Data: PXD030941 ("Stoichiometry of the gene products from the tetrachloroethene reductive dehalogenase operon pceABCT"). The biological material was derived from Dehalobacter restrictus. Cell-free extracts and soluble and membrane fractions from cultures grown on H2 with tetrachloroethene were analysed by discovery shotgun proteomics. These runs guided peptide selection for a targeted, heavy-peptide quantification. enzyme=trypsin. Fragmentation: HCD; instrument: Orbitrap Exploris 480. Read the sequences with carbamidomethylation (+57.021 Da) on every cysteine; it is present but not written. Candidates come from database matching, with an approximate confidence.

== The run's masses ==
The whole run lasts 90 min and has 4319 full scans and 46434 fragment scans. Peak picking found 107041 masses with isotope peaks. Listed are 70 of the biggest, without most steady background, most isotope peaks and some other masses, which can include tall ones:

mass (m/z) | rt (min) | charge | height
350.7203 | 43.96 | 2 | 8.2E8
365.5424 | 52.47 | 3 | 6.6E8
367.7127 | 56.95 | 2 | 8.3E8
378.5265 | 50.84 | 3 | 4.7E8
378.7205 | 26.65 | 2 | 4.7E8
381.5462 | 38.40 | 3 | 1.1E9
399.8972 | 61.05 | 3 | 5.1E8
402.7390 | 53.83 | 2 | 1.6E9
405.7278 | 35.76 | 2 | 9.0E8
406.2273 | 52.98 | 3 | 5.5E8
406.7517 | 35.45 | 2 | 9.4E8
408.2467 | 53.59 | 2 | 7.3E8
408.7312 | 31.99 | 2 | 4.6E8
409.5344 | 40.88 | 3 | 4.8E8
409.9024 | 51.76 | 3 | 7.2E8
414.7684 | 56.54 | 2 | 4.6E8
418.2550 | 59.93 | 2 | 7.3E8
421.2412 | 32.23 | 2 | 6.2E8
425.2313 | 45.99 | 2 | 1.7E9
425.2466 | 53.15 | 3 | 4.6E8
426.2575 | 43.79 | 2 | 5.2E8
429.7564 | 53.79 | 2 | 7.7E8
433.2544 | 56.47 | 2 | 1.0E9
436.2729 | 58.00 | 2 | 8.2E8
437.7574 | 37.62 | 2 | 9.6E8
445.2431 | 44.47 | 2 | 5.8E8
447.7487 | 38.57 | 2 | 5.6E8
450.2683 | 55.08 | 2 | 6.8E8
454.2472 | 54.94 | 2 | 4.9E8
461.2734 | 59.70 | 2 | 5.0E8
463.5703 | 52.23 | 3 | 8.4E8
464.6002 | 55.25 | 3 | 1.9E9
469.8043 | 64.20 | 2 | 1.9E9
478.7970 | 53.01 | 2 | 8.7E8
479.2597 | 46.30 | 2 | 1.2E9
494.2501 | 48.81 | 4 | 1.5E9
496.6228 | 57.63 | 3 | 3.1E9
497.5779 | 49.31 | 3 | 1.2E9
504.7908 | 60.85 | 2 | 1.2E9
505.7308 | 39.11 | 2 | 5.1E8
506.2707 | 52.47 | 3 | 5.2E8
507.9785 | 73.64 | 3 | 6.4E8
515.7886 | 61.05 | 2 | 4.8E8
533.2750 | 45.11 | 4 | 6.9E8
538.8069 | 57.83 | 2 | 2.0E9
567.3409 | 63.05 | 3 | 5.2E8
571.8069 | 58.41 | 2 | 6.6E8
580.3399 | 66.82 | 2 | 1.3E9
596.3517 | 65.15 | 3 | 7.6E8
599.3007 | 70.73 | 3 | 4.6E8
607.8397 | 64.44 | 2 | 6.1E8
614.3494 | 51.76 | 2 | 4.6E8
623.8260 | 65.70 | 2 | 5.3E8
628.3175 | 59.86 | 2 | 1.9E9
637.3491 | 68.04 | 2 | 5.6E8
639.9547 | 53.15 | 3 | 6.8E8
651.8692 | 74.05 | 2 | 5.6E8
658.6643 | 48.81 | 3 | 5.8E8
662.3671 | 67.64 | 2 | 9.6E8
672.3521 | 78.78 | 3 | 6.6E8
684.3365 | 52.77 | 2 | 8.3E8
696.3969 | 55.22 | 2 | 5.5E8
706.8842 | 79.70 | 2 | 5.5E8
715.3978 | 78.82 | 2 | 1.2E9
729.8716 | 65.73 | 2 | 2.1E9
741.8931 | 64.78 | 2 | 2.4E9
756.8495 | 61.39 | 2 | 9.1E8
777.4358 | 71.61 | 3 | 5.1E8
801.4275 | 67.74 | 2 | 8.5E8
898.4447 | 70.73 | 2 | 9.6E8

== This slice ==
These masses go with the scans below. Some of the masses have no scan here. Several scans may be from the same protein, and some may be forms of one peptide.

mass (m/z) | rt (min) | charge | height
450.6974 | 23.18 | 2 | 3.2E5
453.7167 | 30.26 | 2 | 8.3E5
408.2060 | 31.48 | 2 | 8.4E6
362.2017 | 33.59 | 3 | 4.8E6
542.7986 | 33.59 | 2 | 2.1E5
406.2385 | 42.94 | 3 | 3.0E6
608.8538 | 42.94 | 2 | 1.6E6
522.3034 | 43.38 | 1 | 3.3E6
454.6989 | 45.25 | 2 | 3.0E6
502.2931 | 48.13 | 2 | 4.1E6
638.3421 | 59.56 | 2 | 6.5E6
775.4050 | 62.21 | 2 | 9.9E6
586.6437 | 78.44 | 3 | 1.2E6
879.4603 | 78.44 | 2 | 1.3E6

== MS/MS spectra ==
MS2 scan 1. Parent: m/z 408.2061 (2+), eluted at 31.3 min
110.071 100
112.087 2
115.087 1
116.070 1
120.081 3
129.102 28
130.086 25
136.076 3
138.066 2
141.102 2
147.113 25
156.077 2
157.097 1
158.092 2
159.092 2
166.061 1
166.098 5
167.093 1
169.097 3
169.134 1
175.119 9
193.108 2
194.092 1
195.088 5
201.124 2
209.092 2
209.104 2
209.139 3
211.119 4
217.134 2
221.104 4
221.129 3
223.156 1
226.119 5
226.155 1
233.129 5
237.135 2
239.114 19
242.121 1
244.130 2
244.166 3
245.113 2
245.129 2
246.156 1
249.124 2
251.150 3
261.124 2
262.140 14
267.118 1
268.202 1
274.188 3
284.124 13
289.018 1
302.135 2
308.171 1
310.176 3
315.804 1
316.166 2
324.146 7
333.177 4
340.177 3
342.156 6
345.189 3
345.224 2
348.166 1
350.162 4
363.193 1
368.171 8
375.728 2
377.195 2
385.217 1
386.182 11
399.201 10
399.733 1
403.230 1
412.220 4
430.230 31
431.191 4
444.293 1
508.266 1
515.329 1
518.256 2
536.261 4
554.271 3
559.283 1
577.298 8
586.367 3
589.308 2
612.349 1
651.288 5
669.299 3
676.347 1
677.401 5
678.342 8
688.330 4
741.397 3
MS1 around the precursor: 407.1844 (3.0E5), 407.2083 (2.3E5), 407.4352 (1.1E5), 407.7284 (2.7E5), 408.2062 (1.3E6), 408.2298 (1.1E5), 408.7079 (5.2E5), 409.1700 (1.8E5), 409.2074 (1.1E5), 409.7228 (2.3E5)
Proposed peptide: HTFPADK [near certain, 99%]
Source protein: dihydrofolate reductase (GQ588_02620, A0A857DFY7)
Peak identities:
y1 +K: 147.113
y2 +D: 262.140
y3 +A: 333.177
y4 +P: 430.230
y5 +F: 577.298
y6 +T: 678.342
b2 +HT: 239.114
b3 +F: 386.182
b4++ +P: 242.121
b5 +A: 554.271
b6 +D: 669.299
y1-H2O: 129.102
y1-NH3: 130.086
y2-H2O: 244.130
y2-NH3: 245.113
y4-H2O: 412.220
y5-H2O: 559.283
b2-H2O: 221.104
b3-H2O: 368.171
b5-H2O: 536.261
b6-H2O: 651.288
a2: 211.119
parent-H2O++: 399.201
internal PA-CO: 141.102
internal PA: 169.097
internal FP-CO: 217.134
internal TF-CO: 221.129
internal FP: 245.129
internal TF: 249.124
internal PAD: 284.124
internal FPA: 316.166
internal FPAD: 431.191
imm. H: 110.071
imm. F: 120.081

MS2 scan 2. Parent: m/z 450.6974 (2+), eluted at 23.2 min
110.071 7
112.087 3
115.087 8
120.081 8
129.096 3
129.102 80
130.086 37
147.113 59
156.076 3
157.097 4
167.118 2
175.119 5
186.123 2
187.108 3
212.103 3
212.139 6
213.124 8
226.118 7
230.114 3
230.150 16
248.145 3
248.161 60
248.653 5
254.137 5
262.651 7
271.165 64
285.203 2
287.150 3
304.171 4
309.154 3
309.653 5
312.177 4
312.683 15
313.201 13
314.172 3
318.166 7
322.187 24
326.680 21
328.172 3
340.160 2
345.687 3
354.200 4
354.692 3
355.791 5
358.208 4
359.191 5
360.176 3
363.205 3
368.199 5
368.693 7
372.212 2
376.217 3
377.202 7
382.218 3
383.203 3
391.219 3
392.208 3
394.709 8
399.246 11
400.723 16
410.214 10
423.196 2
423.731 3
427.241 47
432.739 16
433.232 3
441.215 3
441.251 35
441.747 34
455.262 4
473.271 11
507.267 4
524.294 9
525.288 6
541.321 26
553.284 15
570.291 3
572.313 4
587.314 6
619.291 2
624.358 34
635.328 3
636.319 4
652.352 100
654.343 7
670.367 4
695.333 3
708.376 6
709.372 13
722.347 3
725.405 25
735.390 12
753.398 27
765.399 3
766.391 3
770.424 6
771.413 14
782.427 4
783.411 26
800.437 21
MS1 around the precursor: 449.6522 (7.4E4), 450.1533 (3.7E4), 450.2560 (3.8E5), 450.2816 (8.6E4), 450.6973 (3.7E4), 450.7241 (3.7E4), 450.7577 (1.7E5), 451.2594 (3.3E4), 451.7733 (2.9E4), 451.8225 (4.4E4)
Proposed peptide: unassigned
Seems to contain ions of: VGRNPQTK (2+, m/z 450.26): y1 147.113, b2 157.097, y2 248.161, b3 313.201, y3 376.217, b4 427.241, y4 473.271, b5 524.294, y5 587.314, b6 652.352, b7 753.398, y7 800.437

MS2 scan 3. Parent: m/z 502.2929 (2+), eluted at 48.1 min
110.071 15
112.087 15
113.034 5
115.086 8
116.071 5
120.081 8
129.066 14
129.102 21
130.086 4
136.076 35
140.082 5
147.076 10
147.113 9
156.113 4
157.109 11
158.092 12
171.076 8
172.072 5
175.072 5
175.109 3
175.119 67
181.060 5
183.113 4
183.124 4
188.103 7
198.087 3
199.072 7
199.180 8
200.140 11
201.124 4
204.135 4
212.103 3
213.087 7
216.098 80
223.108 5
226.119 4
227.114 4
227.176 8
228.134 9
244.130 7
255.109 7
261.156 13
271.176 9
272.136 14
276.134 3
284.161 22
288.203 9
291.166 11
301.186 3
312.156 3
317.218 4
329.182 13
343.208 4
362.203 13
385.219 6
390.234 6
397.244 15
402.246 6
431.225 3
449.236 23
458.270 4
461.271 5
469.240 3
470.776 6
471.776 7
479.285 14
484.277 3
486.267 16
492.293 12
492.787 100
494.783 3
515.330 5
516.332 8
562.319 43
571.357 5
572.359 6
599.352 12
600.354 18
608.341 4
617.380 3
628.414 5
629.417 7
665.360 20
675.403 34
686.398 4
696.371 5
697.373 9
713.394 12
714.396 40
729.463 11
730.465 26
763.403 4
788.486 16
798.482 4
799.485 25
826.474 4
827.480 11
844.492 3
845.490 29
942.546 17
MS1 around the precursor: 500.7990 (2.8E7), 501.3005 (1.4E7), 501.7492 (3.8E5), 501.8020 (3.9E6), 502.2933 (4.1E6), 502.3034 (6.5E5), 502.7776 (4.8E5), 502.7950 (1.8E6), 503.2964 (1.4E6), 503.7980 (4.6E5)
Proposed peptide: TNIILSTNK [near certain, 99%]
Source protein: dihydrofolate reductase (GQ588_02620, A0A857DFY7)
Peak identities:
y1 +K: 147.113
y2 +N: 261.156
y3 +T: 362.203
y4 +S: 449.236
y5 +L: 562.319
y6 +I: 675.403
y7 +I: 788.486
b2 +TN: 216.098
b3 +I: 329.182
y1-H2O: 129.102
y1-NH3: 130.086
y2-NH3: 244.130
y4-H2O: 431.225
b2-H2O: 198.087
b2-NH3: 199.072
b3-NH3: 312.156
a2: 188.103
a3: 301.186
Probable co-eluting peptide: RDTLINIR (2+, m/z 500.80): y1 175.119, b2 272.136, y2 288.203, y3 402.246, b4 486.267, y4 515.330, b5 599.352, y5 628.414, b6 713.394, y6 729.463, b7 826.474, y7 844.492

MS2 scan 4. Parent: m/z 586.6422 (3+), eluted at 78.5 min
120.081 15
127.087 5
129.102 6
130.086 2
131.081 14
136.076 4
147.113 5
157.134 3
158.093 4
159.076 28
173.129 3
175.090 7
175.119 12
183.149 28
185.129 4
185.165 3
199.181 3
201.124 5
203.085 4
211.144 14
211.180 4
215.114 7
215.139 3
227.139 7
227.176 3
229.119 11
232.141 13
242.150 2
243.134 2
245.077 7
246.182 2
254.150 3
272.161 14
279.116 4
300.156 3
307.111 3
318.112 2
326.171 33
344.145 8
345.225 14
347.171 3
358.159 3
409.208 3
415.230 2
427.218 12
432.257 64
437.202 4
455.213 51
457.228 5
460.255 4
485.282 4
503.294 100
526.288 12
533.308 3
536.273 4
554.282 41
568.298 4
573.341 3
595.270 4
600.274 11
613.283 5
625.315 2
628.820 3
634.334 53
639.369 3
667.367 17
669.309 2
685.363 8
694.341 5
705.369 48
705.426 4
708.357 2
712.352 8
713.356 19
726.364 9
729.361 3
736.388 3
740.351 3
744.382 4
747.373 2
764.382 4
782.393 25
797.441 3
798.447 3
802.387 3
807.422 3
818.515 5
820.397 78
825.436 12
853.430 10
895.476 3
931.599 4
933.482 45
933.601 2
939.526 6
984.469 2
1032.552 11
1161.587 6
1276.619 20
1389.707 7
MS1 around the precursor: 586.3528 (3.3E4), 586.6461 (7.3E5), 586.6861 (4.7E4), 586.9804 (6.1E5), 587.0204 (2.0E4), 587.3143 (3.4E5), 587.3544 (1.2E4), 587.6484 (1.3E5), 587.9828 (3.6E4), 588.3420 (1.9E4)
Proposed peptide: SAIPLDEVIDAMASIGR [near certain, 99%]
Source protein: L-serine dehydratase (sdaAA, A0A857DI21)
Peak identities:
y1 +R: 175.119
y2 +G: 232.141
y3 +I: 345.225
y4 +S: 432.257
y5 +A: 503.294
y6 +M: 634.334
y7 +A: 705.369
y8 +D: 820.397
y9 +I: 933.482
y10 +V: 1032.552
y11 +E: 1161.587
y12 +D: 1276.619
y13 +L: 1389.707
b2 +SA: 159.076
b3 +I: 272.161
b7: 726.364
b8 +V: 825.436
y1-NH3: 158.093
y2-NH3: 215.114
y4-NH3: 415.230
y5-H2O: 485.282
y8-H2O: 802.387
b3-H2O: 254.150
b7-H2O: 708.357
b8-H2O: 807.422
a2: 131.081
a8: 797.441
internal AI-CO: 157.134
internal SI-CO: 173.129
internal AM-CO: 175.090
internal IP-CO: 183.149
internal AI: 185.129
internal SI: 201.124
internal AM: 203.085
internal IP: 211.144
internal LD: 229.119
internal DE: 245.077
internal IDA: 300.156
internal DAM: 318.112
internal PLD: 326.171
internal DEV: 344.145
internal LDE: 358.159
internal PLDE: 455.213
internal LDEV: 457.228
internal PLDEV: 554.282
internal PLDEVI: 667.367
Probable co-eluting peptide: EREANILLIFQALVK (3+, m/z 586.35): y1 147.113, y2 246.182, b5 600.274, y6 705.426, b6 713.356, y7 818.515, y8 931.599, b8 939.526

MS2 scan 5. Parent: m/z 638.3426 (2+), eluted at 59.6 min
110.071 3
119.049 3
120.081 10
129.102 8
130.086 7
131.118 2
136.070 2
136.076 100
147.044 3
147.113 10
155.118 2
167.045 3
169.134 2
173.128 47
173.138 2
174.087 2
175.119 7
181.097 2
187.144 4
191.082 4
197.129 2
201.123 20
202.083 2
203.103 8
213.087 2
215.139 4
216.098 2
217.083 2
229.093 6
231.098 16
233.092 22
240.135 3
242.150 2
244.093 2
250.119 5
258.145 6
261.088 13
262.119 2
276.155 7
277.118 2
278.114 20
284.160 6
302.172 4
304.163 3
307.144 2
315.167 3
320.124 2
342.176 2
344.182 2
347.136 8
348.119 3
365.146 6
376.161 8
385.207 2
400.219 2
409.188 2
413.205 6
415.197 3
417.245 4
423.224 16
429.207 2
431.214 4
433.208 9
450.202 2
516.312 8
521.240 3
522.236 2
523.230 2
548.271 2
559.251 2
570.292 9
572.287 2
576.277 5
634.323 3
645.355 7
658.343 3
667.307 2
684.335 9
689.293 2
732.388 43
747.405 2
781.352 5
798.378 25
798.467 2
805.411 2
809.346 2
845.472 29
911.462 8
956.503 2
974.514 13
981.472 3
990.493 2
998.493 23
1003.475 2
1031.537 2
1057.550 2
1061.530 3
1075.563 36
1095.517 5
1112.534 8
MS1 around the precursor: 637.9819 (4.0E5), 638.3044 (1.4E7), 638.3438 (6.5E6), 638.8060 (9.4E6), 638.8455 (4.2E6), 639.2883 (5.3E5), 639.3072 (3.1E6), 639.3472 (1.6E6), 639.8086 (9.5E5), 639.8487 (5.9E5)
Proposed peptide: SITEISEVIER [near certain, 99%]
Source protein: Putative toxin-antitoxin system toxin component, PIN family (GQ588_08460, A0A857DIN5)
Peak identities:
y1 +R: 175.119
y2 +E: 304.163
y3 +I: 417.245
y4 +V: 516.312
y5 +E: 645.355
y6 +S: 732.388
y7 +I: 845.472
y8 +E: 974.514
y9 +T: 1075.563
b2 +SI: 201.123
b3 +T: 302.172
b4 +E: 431.214
y3-NH3: 400.219
y8-H2O: 956.503
y9-H2O: 1057.550
b3-H2O: 284.160
b4-H2O: 413.205
a2: 173.128
internal ITE: 344.182

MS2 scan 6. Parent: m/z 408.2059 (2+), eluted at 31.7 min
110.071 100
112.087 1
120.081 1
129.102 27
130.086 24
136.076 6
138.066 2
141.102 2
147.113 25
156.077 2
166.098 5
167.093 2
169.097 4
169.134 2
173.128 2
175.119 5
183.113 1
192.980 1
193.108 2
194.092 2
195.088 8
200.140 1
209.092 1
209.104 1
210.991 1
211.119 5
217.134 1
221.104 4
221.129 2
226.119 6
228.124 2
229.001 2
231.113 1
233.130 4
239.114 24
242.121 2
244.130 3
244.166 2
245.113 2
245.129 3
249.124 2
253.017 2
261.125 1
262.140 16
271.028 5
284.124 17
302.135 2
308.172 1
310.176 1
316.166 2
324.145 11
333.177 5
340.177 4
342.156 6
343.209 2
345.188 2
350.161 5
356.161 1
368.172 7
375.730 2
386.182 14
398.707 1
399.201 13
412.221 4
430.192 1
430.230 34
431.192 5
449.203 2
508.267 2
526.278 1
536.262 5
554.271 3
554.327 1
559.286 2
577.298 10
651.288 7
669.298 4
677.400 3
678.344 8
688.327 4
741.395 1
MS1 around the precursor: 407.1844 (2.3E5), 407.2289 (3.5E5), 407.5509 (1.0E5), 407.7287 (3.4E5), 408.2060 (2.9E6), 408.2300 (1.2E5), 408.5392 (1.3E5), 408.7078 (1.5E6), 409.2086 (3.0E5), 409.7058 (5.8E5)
Same precursor as scan 1 and at about the same time. Recurring here: scan 1's b5, b6, y1, y2, y3, y4, y5 and y6.
Proposed peptide: HTFPADK [near certain, 99%]
Source protein: dihydrofolate reductase (GQ588_02620, A0A857DFY7)
Peak identities:
y1 +K: 147.113
y2 +D: 262.140
y3 +A: 333.177
y4 +P: 430.230
y5 +F: 577.298
y6 +T: 678.344
b2 +HT: 239.114
b3 +F: 386.182
b4++ +P: 242.121
b5 +A: 554.271
b6 +D: 669.298
y1-H2O: 129.102
y1-NH3: 130.086
y2-H2O: 244.130
y2-NH3: 245.113
y4-H2O: 412.221
y5-H2O: 559.286
b2-H2O: 221.104
b3-H2O: 368.172
b5-H2O: 536.262
b6-H2O: 651.288
a2: 211.119
a5: 526.278
parent-H2O++: 399.201
internal PA-CO: 141.102
internal PA: 169.097
internal FP-CO: 217.134
internal TF-CO: 221.129
internal TF-H2O: 231.113
internal FP: 245.129
internal TF: 249.124
internal PAD: 284.124
internal FPA: 316.166
internal FPAD: 431.192
imm. H: 110.071
imm. F: 120.081

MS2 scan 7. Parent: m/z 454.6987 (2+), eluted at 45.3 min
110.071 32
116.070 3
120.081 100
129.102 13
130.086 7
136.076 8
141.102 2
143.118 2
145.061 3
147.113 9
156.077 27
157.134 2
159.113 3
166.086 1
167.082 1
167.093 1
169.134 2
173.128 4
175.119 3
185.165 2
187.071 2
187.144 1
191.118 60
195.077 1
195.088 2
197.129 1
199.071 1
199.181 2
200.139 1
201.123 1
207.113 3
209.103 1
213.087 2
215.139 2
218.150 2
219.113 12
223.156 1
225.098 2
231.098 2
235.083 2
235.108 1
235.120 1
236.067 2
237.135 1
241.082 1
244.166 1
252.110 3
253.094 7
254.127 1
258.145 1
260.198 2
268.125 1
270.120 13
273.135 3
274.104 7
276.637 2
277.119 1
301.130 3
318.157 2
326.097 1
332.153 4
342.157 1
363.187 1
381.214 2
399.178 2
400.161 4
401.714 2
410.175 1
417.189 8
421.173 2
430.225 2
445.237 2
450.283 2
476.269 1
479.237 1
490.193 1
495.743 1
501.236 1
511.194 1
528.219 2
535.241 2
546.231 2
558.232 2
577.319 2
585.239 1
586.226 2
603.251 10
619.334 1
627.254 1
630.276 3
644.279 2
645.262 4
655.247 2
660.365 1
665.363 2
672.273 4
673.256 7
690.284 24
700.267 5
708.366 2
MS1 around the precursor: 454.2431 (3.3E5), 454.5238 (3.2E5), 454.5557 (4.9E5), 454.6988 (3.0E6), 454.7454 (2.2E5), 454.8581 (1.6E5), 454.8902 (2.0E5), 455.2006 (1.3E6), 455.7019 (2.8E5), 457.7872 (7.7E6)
Proposed peptide: AFSGEFNH [near certain, 99%]
Source protein: Putative toxin-antitoxin system toxin component, PIN family (GQ588_08460, A0A857DIN5)
Peak identities:
y1 +H: 156.077
y2 +N: 270.120
y3 +F: 417.189
y4 +E: 546.231
y5 +G: 603.251
y6 +S: 690.284
b2 +AF: 219.113
y2-H2O: 252.110
y2-NH3: 253.094
y3-H2O: 399.178
y3-NH3: 400.161
y4-H2O: 528.219
y5-H2O: 585.239
y5-NH3: 586.226
y6-H2O: 672.273
y6-NH3: 673.256
y7-H2O++: 410.175
a2: 191.118
internal SG: 145.061
internal GE: 187.071
internal FS-CO: 207.113
internal FS: 235.108
internal SGE: 274.104
internal EF: 277.119
internal FSGE: 421.173
imm. H: 110.071
imm. F: 120.081

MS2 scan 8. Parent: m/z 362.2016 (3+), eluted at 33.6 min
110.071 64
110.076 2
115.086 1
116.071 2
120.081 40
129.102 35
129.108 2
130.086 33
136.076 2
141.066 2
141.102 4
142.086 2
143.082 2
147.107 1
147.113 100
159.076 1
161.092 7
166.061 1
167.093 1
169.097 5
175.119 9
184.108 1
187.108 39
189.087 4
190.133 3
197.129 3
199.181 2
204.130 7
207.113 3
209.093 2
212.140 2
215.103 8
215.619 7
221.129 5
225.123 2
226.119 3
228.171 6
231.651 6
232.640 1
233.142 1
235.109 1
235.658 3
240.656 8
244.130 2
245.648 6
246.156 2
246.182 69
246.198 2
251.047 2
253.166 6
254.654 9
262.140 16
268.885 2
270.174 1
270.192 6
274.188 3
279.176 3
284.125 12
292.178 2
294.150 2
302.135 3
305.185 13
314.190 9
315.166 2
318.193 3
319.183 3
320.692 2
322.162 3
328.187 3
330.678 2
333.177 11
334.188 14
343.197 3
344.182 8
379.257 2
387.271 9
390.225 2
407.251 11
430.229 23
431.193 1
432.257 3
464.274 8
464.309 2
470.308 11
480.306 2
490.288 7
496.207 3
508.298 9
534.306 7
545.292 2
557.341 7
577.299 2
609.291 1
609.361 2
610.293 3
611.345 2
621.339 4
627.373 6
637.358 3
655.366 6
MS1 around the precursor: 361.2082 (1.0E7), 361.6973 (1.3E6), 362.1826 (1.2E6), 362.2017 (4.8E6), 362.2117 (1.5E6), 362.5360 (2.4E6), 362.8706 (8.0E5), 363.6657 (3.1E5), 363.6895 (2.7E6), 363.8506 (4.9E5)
Relative to scan 1, the neutral mass is about 269.19 Da heavier. The peaks in common include scan 1's y1, y2, y3, y4 and y5. Shifted by that mass: that scan's b2 to 508.298 (b4 here), b3 to 655.366 (b5 here).
Proposed peptide: IRHTFPADK [near certain, 99%]
Source protein: dihydrofolate reductase (GQ588_02620, A0A857DFY7)
Peak identities:
y1 +K: 147.113
y2 +D: 262.140
y3 +A: 333.177
y3++: 167.093
y4 +P: 430.229
y4++: 215.619
y5 +F: 577.299
b2 +IR: 270.192
b3 +H: 407.251
b3++: 204.130
b4 +T: 508.298
b4++: 254.654
b5 +F: 655.366
b5++: 328.187
y1-H2O: 129.102
y1-NH3: 130.086
y2-H2O: 244.130
y3-H2O: 315.166
b2-NH3: 253.166
b3-NH3: 390.225
b4-H2O: 490.288
b4-H2O++: 245.648
b5-H2O: 637.358
b5-H2O++: 319.183
a3: 379.257
a4: 480.306
a5: 627.373
internal PA-CO: 141.102
internal PA: 169.097
internal PAD: 284.125
internal FPAD: 431.193
imm. H: 110.071
imm. F: 120.081

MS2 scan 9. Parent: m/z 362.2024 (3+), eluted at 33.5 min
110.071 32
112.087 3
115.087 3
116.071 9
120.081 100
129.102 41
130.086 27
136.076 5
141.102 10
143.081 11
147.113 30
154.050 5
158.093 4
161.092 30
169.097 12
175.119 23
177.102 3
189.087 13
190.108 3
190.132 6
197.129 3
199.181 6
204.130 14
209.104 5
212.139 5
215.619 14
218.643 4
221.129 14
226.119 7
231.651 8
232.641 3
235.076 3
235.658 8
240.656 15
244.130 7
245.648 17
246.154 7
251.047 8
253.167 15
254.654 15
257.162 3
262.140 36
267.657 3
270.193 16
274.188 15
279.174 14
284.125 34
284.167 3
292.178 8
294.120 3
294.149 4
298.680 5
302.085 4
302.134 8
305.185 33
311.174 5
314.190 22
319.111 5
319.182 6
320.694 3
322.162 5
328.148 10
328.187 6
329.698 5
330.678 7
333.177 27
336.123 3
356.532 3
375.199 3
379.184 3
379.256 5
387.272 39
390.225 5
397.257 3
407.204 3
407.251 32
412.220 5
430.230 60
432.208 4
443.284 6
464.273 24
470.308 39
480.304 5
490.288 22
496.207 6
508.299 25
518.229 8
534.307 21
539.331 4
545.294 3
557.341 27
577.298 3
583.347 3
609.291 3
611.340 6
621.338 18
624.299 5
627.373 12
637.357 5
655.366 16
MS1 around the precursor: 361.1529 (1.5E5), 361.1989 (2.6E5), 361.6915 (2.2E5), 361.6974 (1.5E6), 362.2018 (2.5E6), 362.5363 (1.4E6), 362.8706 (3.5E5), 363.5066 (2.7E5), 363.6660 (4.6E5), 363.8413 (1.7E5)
The same precursor as scan 8 and at about the same time. The peaks in common include scan 8's b5, b5++, y1, y2, y3, y4, y4++ and y5.
Proposed peptide: IRHTFPADK [near certain, 99%]
Source protein: dihydrofolate reductase (GQ588_02620, A0A857DFY7)
Peak identities:
y1 +K: 147.113
y2 +D: 262.140
y3 +A: 333.177
y4 +P: 430.230
y4++: 215.619
y5 +F: 577.298
b2 +IR: 270.193
b3 +H: 407.251
b3++: 204.130
b4 +T: 508.299
b4++: 254.654
b5 +F: 655.366
b5++: 328.187
y1-H2O: 129.102
y1-NH3: 130.086
y2-H2O: 244.130
y4-H2O: 412.220
b2-NH3: 253.167
b3-NH3: 390.225
b4-H2O: 490.288
b4-H2O++: 245.648
b5-H2O: 637.357
b5-H2O++: 319.182
a3: 379.256
a4: 480.304
a5: 627.373
internal PA-CO: 141.102
internal PA: 169.097
internal PAD: 284.125
imm. H: 110.071
imm. R-NH3: 112.087
imm. F: 120.081

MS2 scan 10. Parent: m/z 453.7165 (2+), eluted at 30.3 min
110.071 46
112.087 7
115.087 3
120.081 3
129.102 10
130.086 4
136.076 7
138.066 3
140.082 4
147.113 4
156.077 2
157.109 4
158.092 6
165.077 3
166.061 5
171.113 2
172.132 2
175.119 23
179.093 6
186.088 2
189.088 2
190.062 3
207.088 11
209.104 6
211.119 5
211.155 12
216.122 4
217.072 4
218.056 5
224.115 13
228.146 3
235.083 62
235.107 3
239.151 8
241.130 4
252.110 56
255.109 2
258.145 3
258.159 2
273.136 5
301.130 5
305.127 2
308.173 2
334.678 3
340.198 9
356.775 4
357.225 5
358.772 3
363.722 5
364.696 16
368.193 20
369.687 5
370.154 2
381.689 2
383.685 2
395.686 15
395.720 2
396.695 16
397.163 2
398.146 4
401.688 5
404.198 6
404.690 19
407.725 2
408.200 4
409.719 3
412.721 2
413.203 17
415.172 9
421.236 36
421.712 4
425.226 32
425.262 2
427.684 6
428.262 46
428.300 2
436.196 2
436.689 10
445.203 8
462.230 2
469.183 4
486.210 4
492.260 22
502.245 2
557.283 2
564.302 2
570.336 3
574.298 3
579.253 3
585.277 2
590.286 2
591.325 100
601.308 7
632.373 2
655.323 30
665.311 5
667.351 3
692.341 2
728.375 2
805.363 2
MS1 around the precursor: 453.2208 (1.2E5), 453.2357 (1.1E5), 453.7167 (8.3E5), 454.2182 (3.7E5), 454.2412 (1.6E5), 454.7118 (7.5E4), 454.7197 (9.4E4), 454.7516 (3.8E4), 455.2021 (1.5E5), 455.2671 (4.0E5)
Proposed peptide: NHYAVM(+15.99)R [very likely, 95%]
Source protein: L-serine dehydratase (sdaAA, A0A857DI21)
Peak identities:
y1 +R: 175.119
y4 +AVM(+15.99): 492.260
y5 +Y: 655.323
y6++ +H: 396.695
b2 +NH: 252.110
b3 +Y: 415.172
b4 +A: 486.210
b5 +V: 585.277
y1-H2O: 157.109
y1-NH3: 158.092
y2-NH3: 305.127
y3-CH4SO: 357.225
y3-NH3: 404.198
y4-CH4SO: 428.262
y5-CH4SO: 591.325
y6-CH4SO++: 364.696
b2-NH3: 235.083
b3-H2O: 397.163
b3-NH3: 398.146
b4-NH3: 469.183
a2: 224.115
a5: 557.283
parent-NH3++: 445.203
imm. H: 110.071
imm. R-NH3: 112.087
imm. Y: 136.076

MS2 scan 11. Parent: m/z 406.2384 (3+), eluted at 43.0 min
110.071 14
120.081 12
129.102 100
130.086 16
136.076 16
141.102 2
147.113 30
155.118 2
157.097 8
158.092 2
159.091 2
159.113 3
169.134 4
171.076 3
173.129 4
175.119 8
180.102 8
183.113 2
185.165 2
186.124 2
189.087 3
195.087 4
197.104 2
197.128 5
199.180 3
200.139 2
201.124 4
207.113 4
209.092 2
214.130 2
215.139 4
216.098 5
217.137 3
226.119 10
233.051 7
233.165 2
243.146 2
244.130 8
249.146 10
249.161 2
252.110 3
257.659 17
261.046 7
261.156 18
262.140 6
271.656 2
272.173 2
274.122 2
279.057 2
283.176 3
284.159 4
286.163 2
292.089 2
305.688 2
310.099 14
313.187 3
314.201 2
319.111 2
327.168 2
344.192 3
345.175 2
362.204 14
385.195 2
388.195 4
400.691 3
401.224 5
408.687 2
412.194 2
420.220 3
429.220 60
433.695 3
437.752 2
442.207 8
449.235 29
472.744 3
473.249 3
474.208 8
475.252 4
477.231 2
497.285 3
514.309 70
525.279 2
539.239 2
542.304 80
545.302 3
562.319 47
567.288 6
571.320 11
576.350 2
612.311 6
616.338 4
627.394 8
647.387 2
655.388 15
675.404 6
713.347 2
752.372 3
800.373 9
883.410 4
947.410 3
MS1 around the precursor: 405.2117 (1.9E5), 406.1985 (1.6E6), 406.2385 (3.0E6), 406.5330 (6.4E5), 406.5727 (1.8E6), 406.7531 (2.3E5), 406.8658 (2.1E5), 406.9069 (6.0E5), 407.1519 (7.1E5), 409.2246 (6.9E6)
Compared with scan 3, the neutral mass is about 213.12 Da heavier. Recurring here: that scan's y1, y2, y3, y4, y5 and y6. Moved by the same mass: scan 3's b2 to 429.220 (b4 here), b3 to 542.304 (b5 here).
Proposed peptide: GRTNIILSTNK [near certain, 99%]
Source protein: dihydrofolate reductase (GQ588_02620, A0A857DFY7)
Peak identities:
y1 +K: 147.113
y2 +N: 261.156
y3 +T: 362.204
y4 +S: 449.235
y5 +L: 562.319
y6 +I: 675.404
b2 +GR: 214.130
b3++ +T: 158.092
b4 +N: 429.220
b5 +I: 542.304
b5++: 271.656
b6 +I: 655.388
y1-H2O: 129.102
y1-NH3: 130.086
y2-H2O: 243.146
y2-NH3: 244.130
y3-H2O: 344.192
y3-NH3: 345.175
b2-NH3: 197.104
b4-NH3: 412.194
b5-NH3: 525.279
a4: 401.224
a5: 514.309
a6: 627.394
Probable co-eluting peptide: GVIM(+15.99)GMHNVDK (3+, m/z 406.20): b2 157.097, y2 262.140, y4 475.252, y5 612.311, y7 800.373, y8 947.410

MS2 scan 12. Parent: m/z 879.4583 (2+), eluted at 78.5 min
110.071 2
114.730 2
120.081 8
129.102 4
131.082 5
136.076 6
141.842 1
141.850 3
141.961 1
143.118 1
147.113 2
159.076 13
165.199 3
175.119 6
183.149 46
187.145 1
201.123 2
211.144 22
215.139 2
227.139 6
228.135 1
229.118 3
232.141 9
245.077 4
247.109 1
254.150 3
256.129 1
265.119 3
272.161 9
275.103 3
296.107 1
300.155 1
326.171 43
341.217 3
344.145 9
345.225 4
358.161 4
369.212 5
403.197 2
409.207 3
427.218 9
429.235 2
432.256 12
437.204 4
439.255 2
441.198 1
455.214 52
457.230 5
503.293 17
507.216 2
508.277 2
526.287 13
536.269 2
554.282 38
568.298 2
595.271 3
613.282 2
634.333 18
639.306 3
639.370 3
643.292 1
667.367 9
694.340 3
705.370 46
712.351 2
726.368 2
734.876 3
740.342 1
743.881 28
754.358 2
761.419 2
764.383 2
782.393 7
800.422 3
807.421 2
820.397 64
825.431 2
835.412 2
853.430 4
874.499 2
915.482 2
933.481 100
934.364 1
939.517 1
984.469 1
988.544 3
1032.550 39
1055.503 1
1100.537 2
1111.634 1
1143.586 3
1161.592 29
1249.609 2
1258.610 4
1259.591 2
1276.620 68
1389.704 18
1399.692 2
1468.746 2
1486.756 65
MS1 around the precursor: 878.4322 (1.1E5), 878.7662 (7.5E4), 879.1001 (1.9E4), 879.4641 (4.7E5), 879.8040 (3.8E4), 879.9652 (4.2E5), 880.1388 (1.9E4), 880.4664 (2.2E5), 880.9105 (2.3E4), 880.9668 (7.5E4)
The same neutral mass as scan 4, in a different charge state and at about the same time. Shared peaks include that scan's y6, y7, y8, y9, y10, y11, y12 and y13.
Proposed peptide: SAIPLDEVIDAMASIGR [near certain, 99%]
Source protein: L-serine dehydratase (sdaAA, A0A857DI21)
Peak identities:
y1 +R: 175.119
y2 +G: 232.141
y3 +I: 345.225
y4 +S: 432.256
y5 +A: 503.293
y6 +M: 634.333
y7 +A: 705.370
y8 +D: 820.397
y9 +I: 933.481
y10 +V: 1032.550
y11 +E: 1161.592
y12 +D: 1276.620
y13 +L: 1389.704
y14 +P: 1486.756
y14++: 743.881
y15++ +I: 800.422
b2 +SA: 159.076
b3 +I: 272.161
b4 +P: 369.212
b7 +LDE: 726.368
b8 +V: 825.431
y11-H2O: 1143.586
y12-H2O: 1258.610
y12-NH3: 1259.591
y14-H2O: 1468.746
y14-H2O++: 734.876
b3-H2O: 254.150
b8-H2O: 807.421
a2: 131.082
a4: 341.217
internal IP-CO: 183.149
internal SI: 201.123
internal IP: 211.144
internal LD: 229.118
internal DE: 245.077
internal IDA: 300.155
internal PLD: 326.171
internal DEV: 344.145
internal LDE: 358.161
internal MASI: 403.197
internal IPLD: 439.255
internal PLDE: 455.214
internal LDEV: 457.230
internal PLDEV: 554.282
internal PLDEVI: 667.367

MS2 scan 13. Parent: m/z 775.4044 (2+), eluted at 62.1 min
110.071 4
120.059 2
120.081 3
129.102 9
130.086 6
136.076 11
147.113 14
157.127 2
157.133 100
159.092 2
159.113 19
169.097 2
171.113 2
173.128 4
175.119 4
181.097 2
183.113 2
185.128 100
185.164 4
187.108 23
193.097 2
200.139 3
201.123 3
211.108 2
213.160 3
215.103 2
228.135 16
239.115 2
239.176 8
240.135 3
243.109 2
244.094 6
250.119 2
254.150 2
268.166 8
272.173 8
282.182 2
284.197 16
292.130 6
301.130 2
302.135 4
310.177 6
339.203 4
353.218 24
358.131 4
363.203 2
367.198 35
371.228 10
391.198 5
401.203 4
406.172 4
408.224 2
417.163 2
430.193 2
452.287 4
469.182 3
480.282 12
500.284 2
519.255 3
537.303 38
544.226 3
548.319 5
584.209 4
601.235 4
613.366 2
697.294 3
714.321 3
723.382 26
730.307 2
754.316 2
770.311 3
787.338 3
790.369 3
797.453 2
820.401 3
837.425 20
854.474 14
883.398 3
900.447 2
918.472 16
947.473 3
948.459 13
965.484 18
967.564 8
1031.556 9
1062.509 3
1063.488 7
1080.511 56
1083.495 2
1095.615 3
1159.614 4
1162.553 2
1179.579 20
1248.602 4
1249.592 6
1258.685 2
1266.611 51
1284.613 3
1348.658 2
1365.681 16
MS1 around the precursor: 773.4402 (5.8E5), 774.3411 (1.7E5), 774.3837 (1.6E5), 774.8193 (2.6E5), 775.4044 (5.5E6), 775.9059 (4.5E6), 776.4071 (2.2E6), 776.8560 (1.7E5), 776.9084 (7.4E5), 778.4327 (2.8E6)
Proposed peptide: AIVSVDQNWGIGYK [near certain, 99%]
Source protein: dihydrofolate reductase (GQ588_02620, A0A857DFY7)
Peak identities:
y1 +K: 147.113
y2 +Y: 310.177
y3 +G: 367.198
y4 +I: 480.282
y5 +G: 537.303
y6 +W: 723.382
y7 +N: 837.425
y8 +Q: 965.484
y9 +D: 1080.511
y10 +V: 1179.579
y11 +S: 1266.611
y12 +V: 1365.681
b2 +AI: 185.128
b3 +V: 284.197
b4 +S: 371.228
y1-H2O: 129.102
y1-NH3: 130.086
y7-NH3: 820.401
y8-NH3: 948.459
y9-H2O: 1062.509
y9-NH3: 1063.488
y10-NH3: 1162.553
y11-H2O: 1248.602
y11-NH3: 1249.592
y12-NH3: 1348.658
b4-H2O: 353.218
b5-H2O: 452.287
a2: 157.133
internal VS-CO: 159.113
internal VS-H2O: 169.097
internal GI: 171.113
internal IV-CO: 185.164
internal VS: 187.108
internal IV: 213.160
internal VD: 215.103
internal GIG: 228.135
internal QN: 243.109
internal DQ: 244.094
internal NW: 301.130
internal SVD: 302.135
internal GIGY: 391.198
internal VSVD: 401.203
internal SVDQ: 430.193
imm. Y: 136.076
imm. W: 159.092

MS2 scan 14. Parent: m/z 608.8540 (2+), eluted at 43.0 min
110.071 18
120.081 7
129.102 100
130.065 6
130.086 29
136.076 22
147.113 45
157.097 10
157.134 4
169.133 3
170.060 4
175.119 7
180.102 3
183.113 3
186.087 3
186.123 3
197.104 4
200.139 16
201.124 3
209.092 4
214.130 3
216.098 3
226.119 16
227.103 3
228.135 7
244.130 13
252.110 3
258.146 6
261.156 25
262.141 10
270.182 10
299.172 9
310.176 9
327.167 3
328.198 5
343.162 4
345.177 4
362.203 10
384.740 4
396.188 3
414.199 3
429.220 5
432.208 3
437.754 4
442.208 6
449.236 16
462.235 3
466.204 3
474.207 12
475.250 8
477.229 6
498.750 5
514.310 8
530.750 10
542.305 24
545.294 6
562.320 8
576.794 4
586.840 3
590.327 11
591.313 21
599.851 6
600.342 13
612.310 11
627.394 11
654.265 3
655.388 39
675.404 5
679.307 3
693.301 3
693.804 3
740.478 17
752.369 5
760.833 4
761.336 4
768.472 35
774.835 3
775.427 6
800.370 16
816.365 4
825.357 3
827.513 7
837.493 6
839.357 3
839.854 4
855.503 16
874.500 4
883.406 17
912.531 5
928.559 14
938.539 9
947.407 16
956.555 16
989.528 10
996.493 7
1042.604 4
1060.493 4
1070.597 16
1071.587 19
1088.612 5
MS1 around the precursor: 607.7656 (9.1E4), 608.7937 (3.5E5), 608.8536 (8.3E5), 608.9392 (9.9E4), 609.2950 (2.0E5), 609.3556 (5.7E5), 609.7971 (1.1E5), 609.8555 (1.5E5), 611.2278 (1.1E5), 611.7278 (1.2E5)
Same neutral mass as scan 11, at another charge and at about the same time. Recurring here: scan 11's b5, b6, y1, y2, y3, y4, y5 and y6.
Proposed peptide: GRTNIILSTNK [near certain, 99%]
Source protein: dihydrofolate reductase (GQ588_02620, A0A857DFY7)
Peak identities:
y1 +K: 147.113
y2 +N: 261.156
y3 +T: 362.203
y4 +S: 449.236
y5 +L: 562.320
y6 +I: 675.404
b2 +GR: 214.130
b4 +TN: 429.220
b5 +I: 542.305
b6 +I: 655.388
b6++: 328.198
b7 +L: 768.472
b7++: 384.740
b8 +S: 855.503
b9 +T: 956.555
b10 +N: 1070.597
y1-H2O: 129.102
y1-NH3: 130.086
y2-NH3: 244.130
y3-NH3: 345.177
y4-NH3: 432.208
y5-NH3: 545.294
b2-NH3: 197.104
b8-H2O: 837.493
b9-H2O: 938.539
a5: 514.310
a6: 627.394
a7: 740.478
a8: 827.513
a9: 928.559
a10: 1042.604
parent-H2O++: 599.851
parent-NH3++: 600.342
Probable co-eluting peptide: GVIM(+15.99)GMHNVDK (2+, m/z 608.80): b2 157.097, y2 262.141, b3 270.182, y4 475.250, y5 612.310, y7 800.370, y8 947.407, y9 1060.493

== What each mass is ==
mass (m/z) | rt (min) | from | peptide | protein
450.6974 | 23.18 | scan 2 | not assigned | -
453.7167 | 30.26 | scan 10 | NHYAVM(+15.99)R | sdaAA
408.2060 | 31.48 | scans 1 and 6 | HTFPADK | dihydrofolate reductase (A0A857DFY7)
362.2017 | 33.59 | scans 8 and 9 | IRHTFPADK | dihydrofolate reductase (A0A857DFY7)
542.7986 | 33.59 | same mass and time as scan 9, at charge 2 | IRHTFPADK | dihydrofolate reductase (A0A857DFY7)
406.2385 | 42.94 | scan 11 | GRTNIILSTNK | dihydrofolate reductase (A0A857DFY7)
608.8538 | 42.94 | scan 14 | GRTNIILSTNK | dihydrofolate reductase (A0A857DFY7)
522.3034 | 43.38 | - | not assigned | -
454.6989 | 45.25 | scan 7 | AFSGEFNH | Putative toxin-antitoxin system toxin component, PIN family (A0A857DIN5)
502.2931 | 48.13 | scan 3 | TNIILSTNK | dihydrofolate reductase (A0A857DFY7)
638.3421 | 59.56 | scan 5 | SITEISEVIER | Putative toxin-antitoxin system toxin component, PIN family (A0A857DIN5)
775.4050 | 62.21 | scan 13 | AIVSVDQNWGIGYK | dihydrofolate reductase (A0A857DFY7)
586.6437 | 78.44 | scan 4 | SAIPLDEVIDAMASIGR | sdaAA
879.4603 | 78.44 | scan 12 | SAIPLDEVIDAMASIGR | sdaAA

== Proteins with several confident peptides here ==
- Scans 1, 3, 6, 8, 9, 11, 13 and 14: 5 peptides of dihydrofolate reductase (GQ588_02620, A0A857DFY7). These scans cover residues 3-16, 57-67 and 119-127 of its 162 residues.
- Scans 4, 10 and 12: 2 peptides of L-serine dehydratase (sdaAA, A0A857DI21). These scans cover residues 43-49 and 243-259 of its 288 residues.
- Scans 5 and 7: 2 peptides of Putative toxin-antitoxin system toxin component, PIN family (GQ588_08460, A0A857DIN5). These scans cover residues 47-57 and 139-146 of its 146 residues.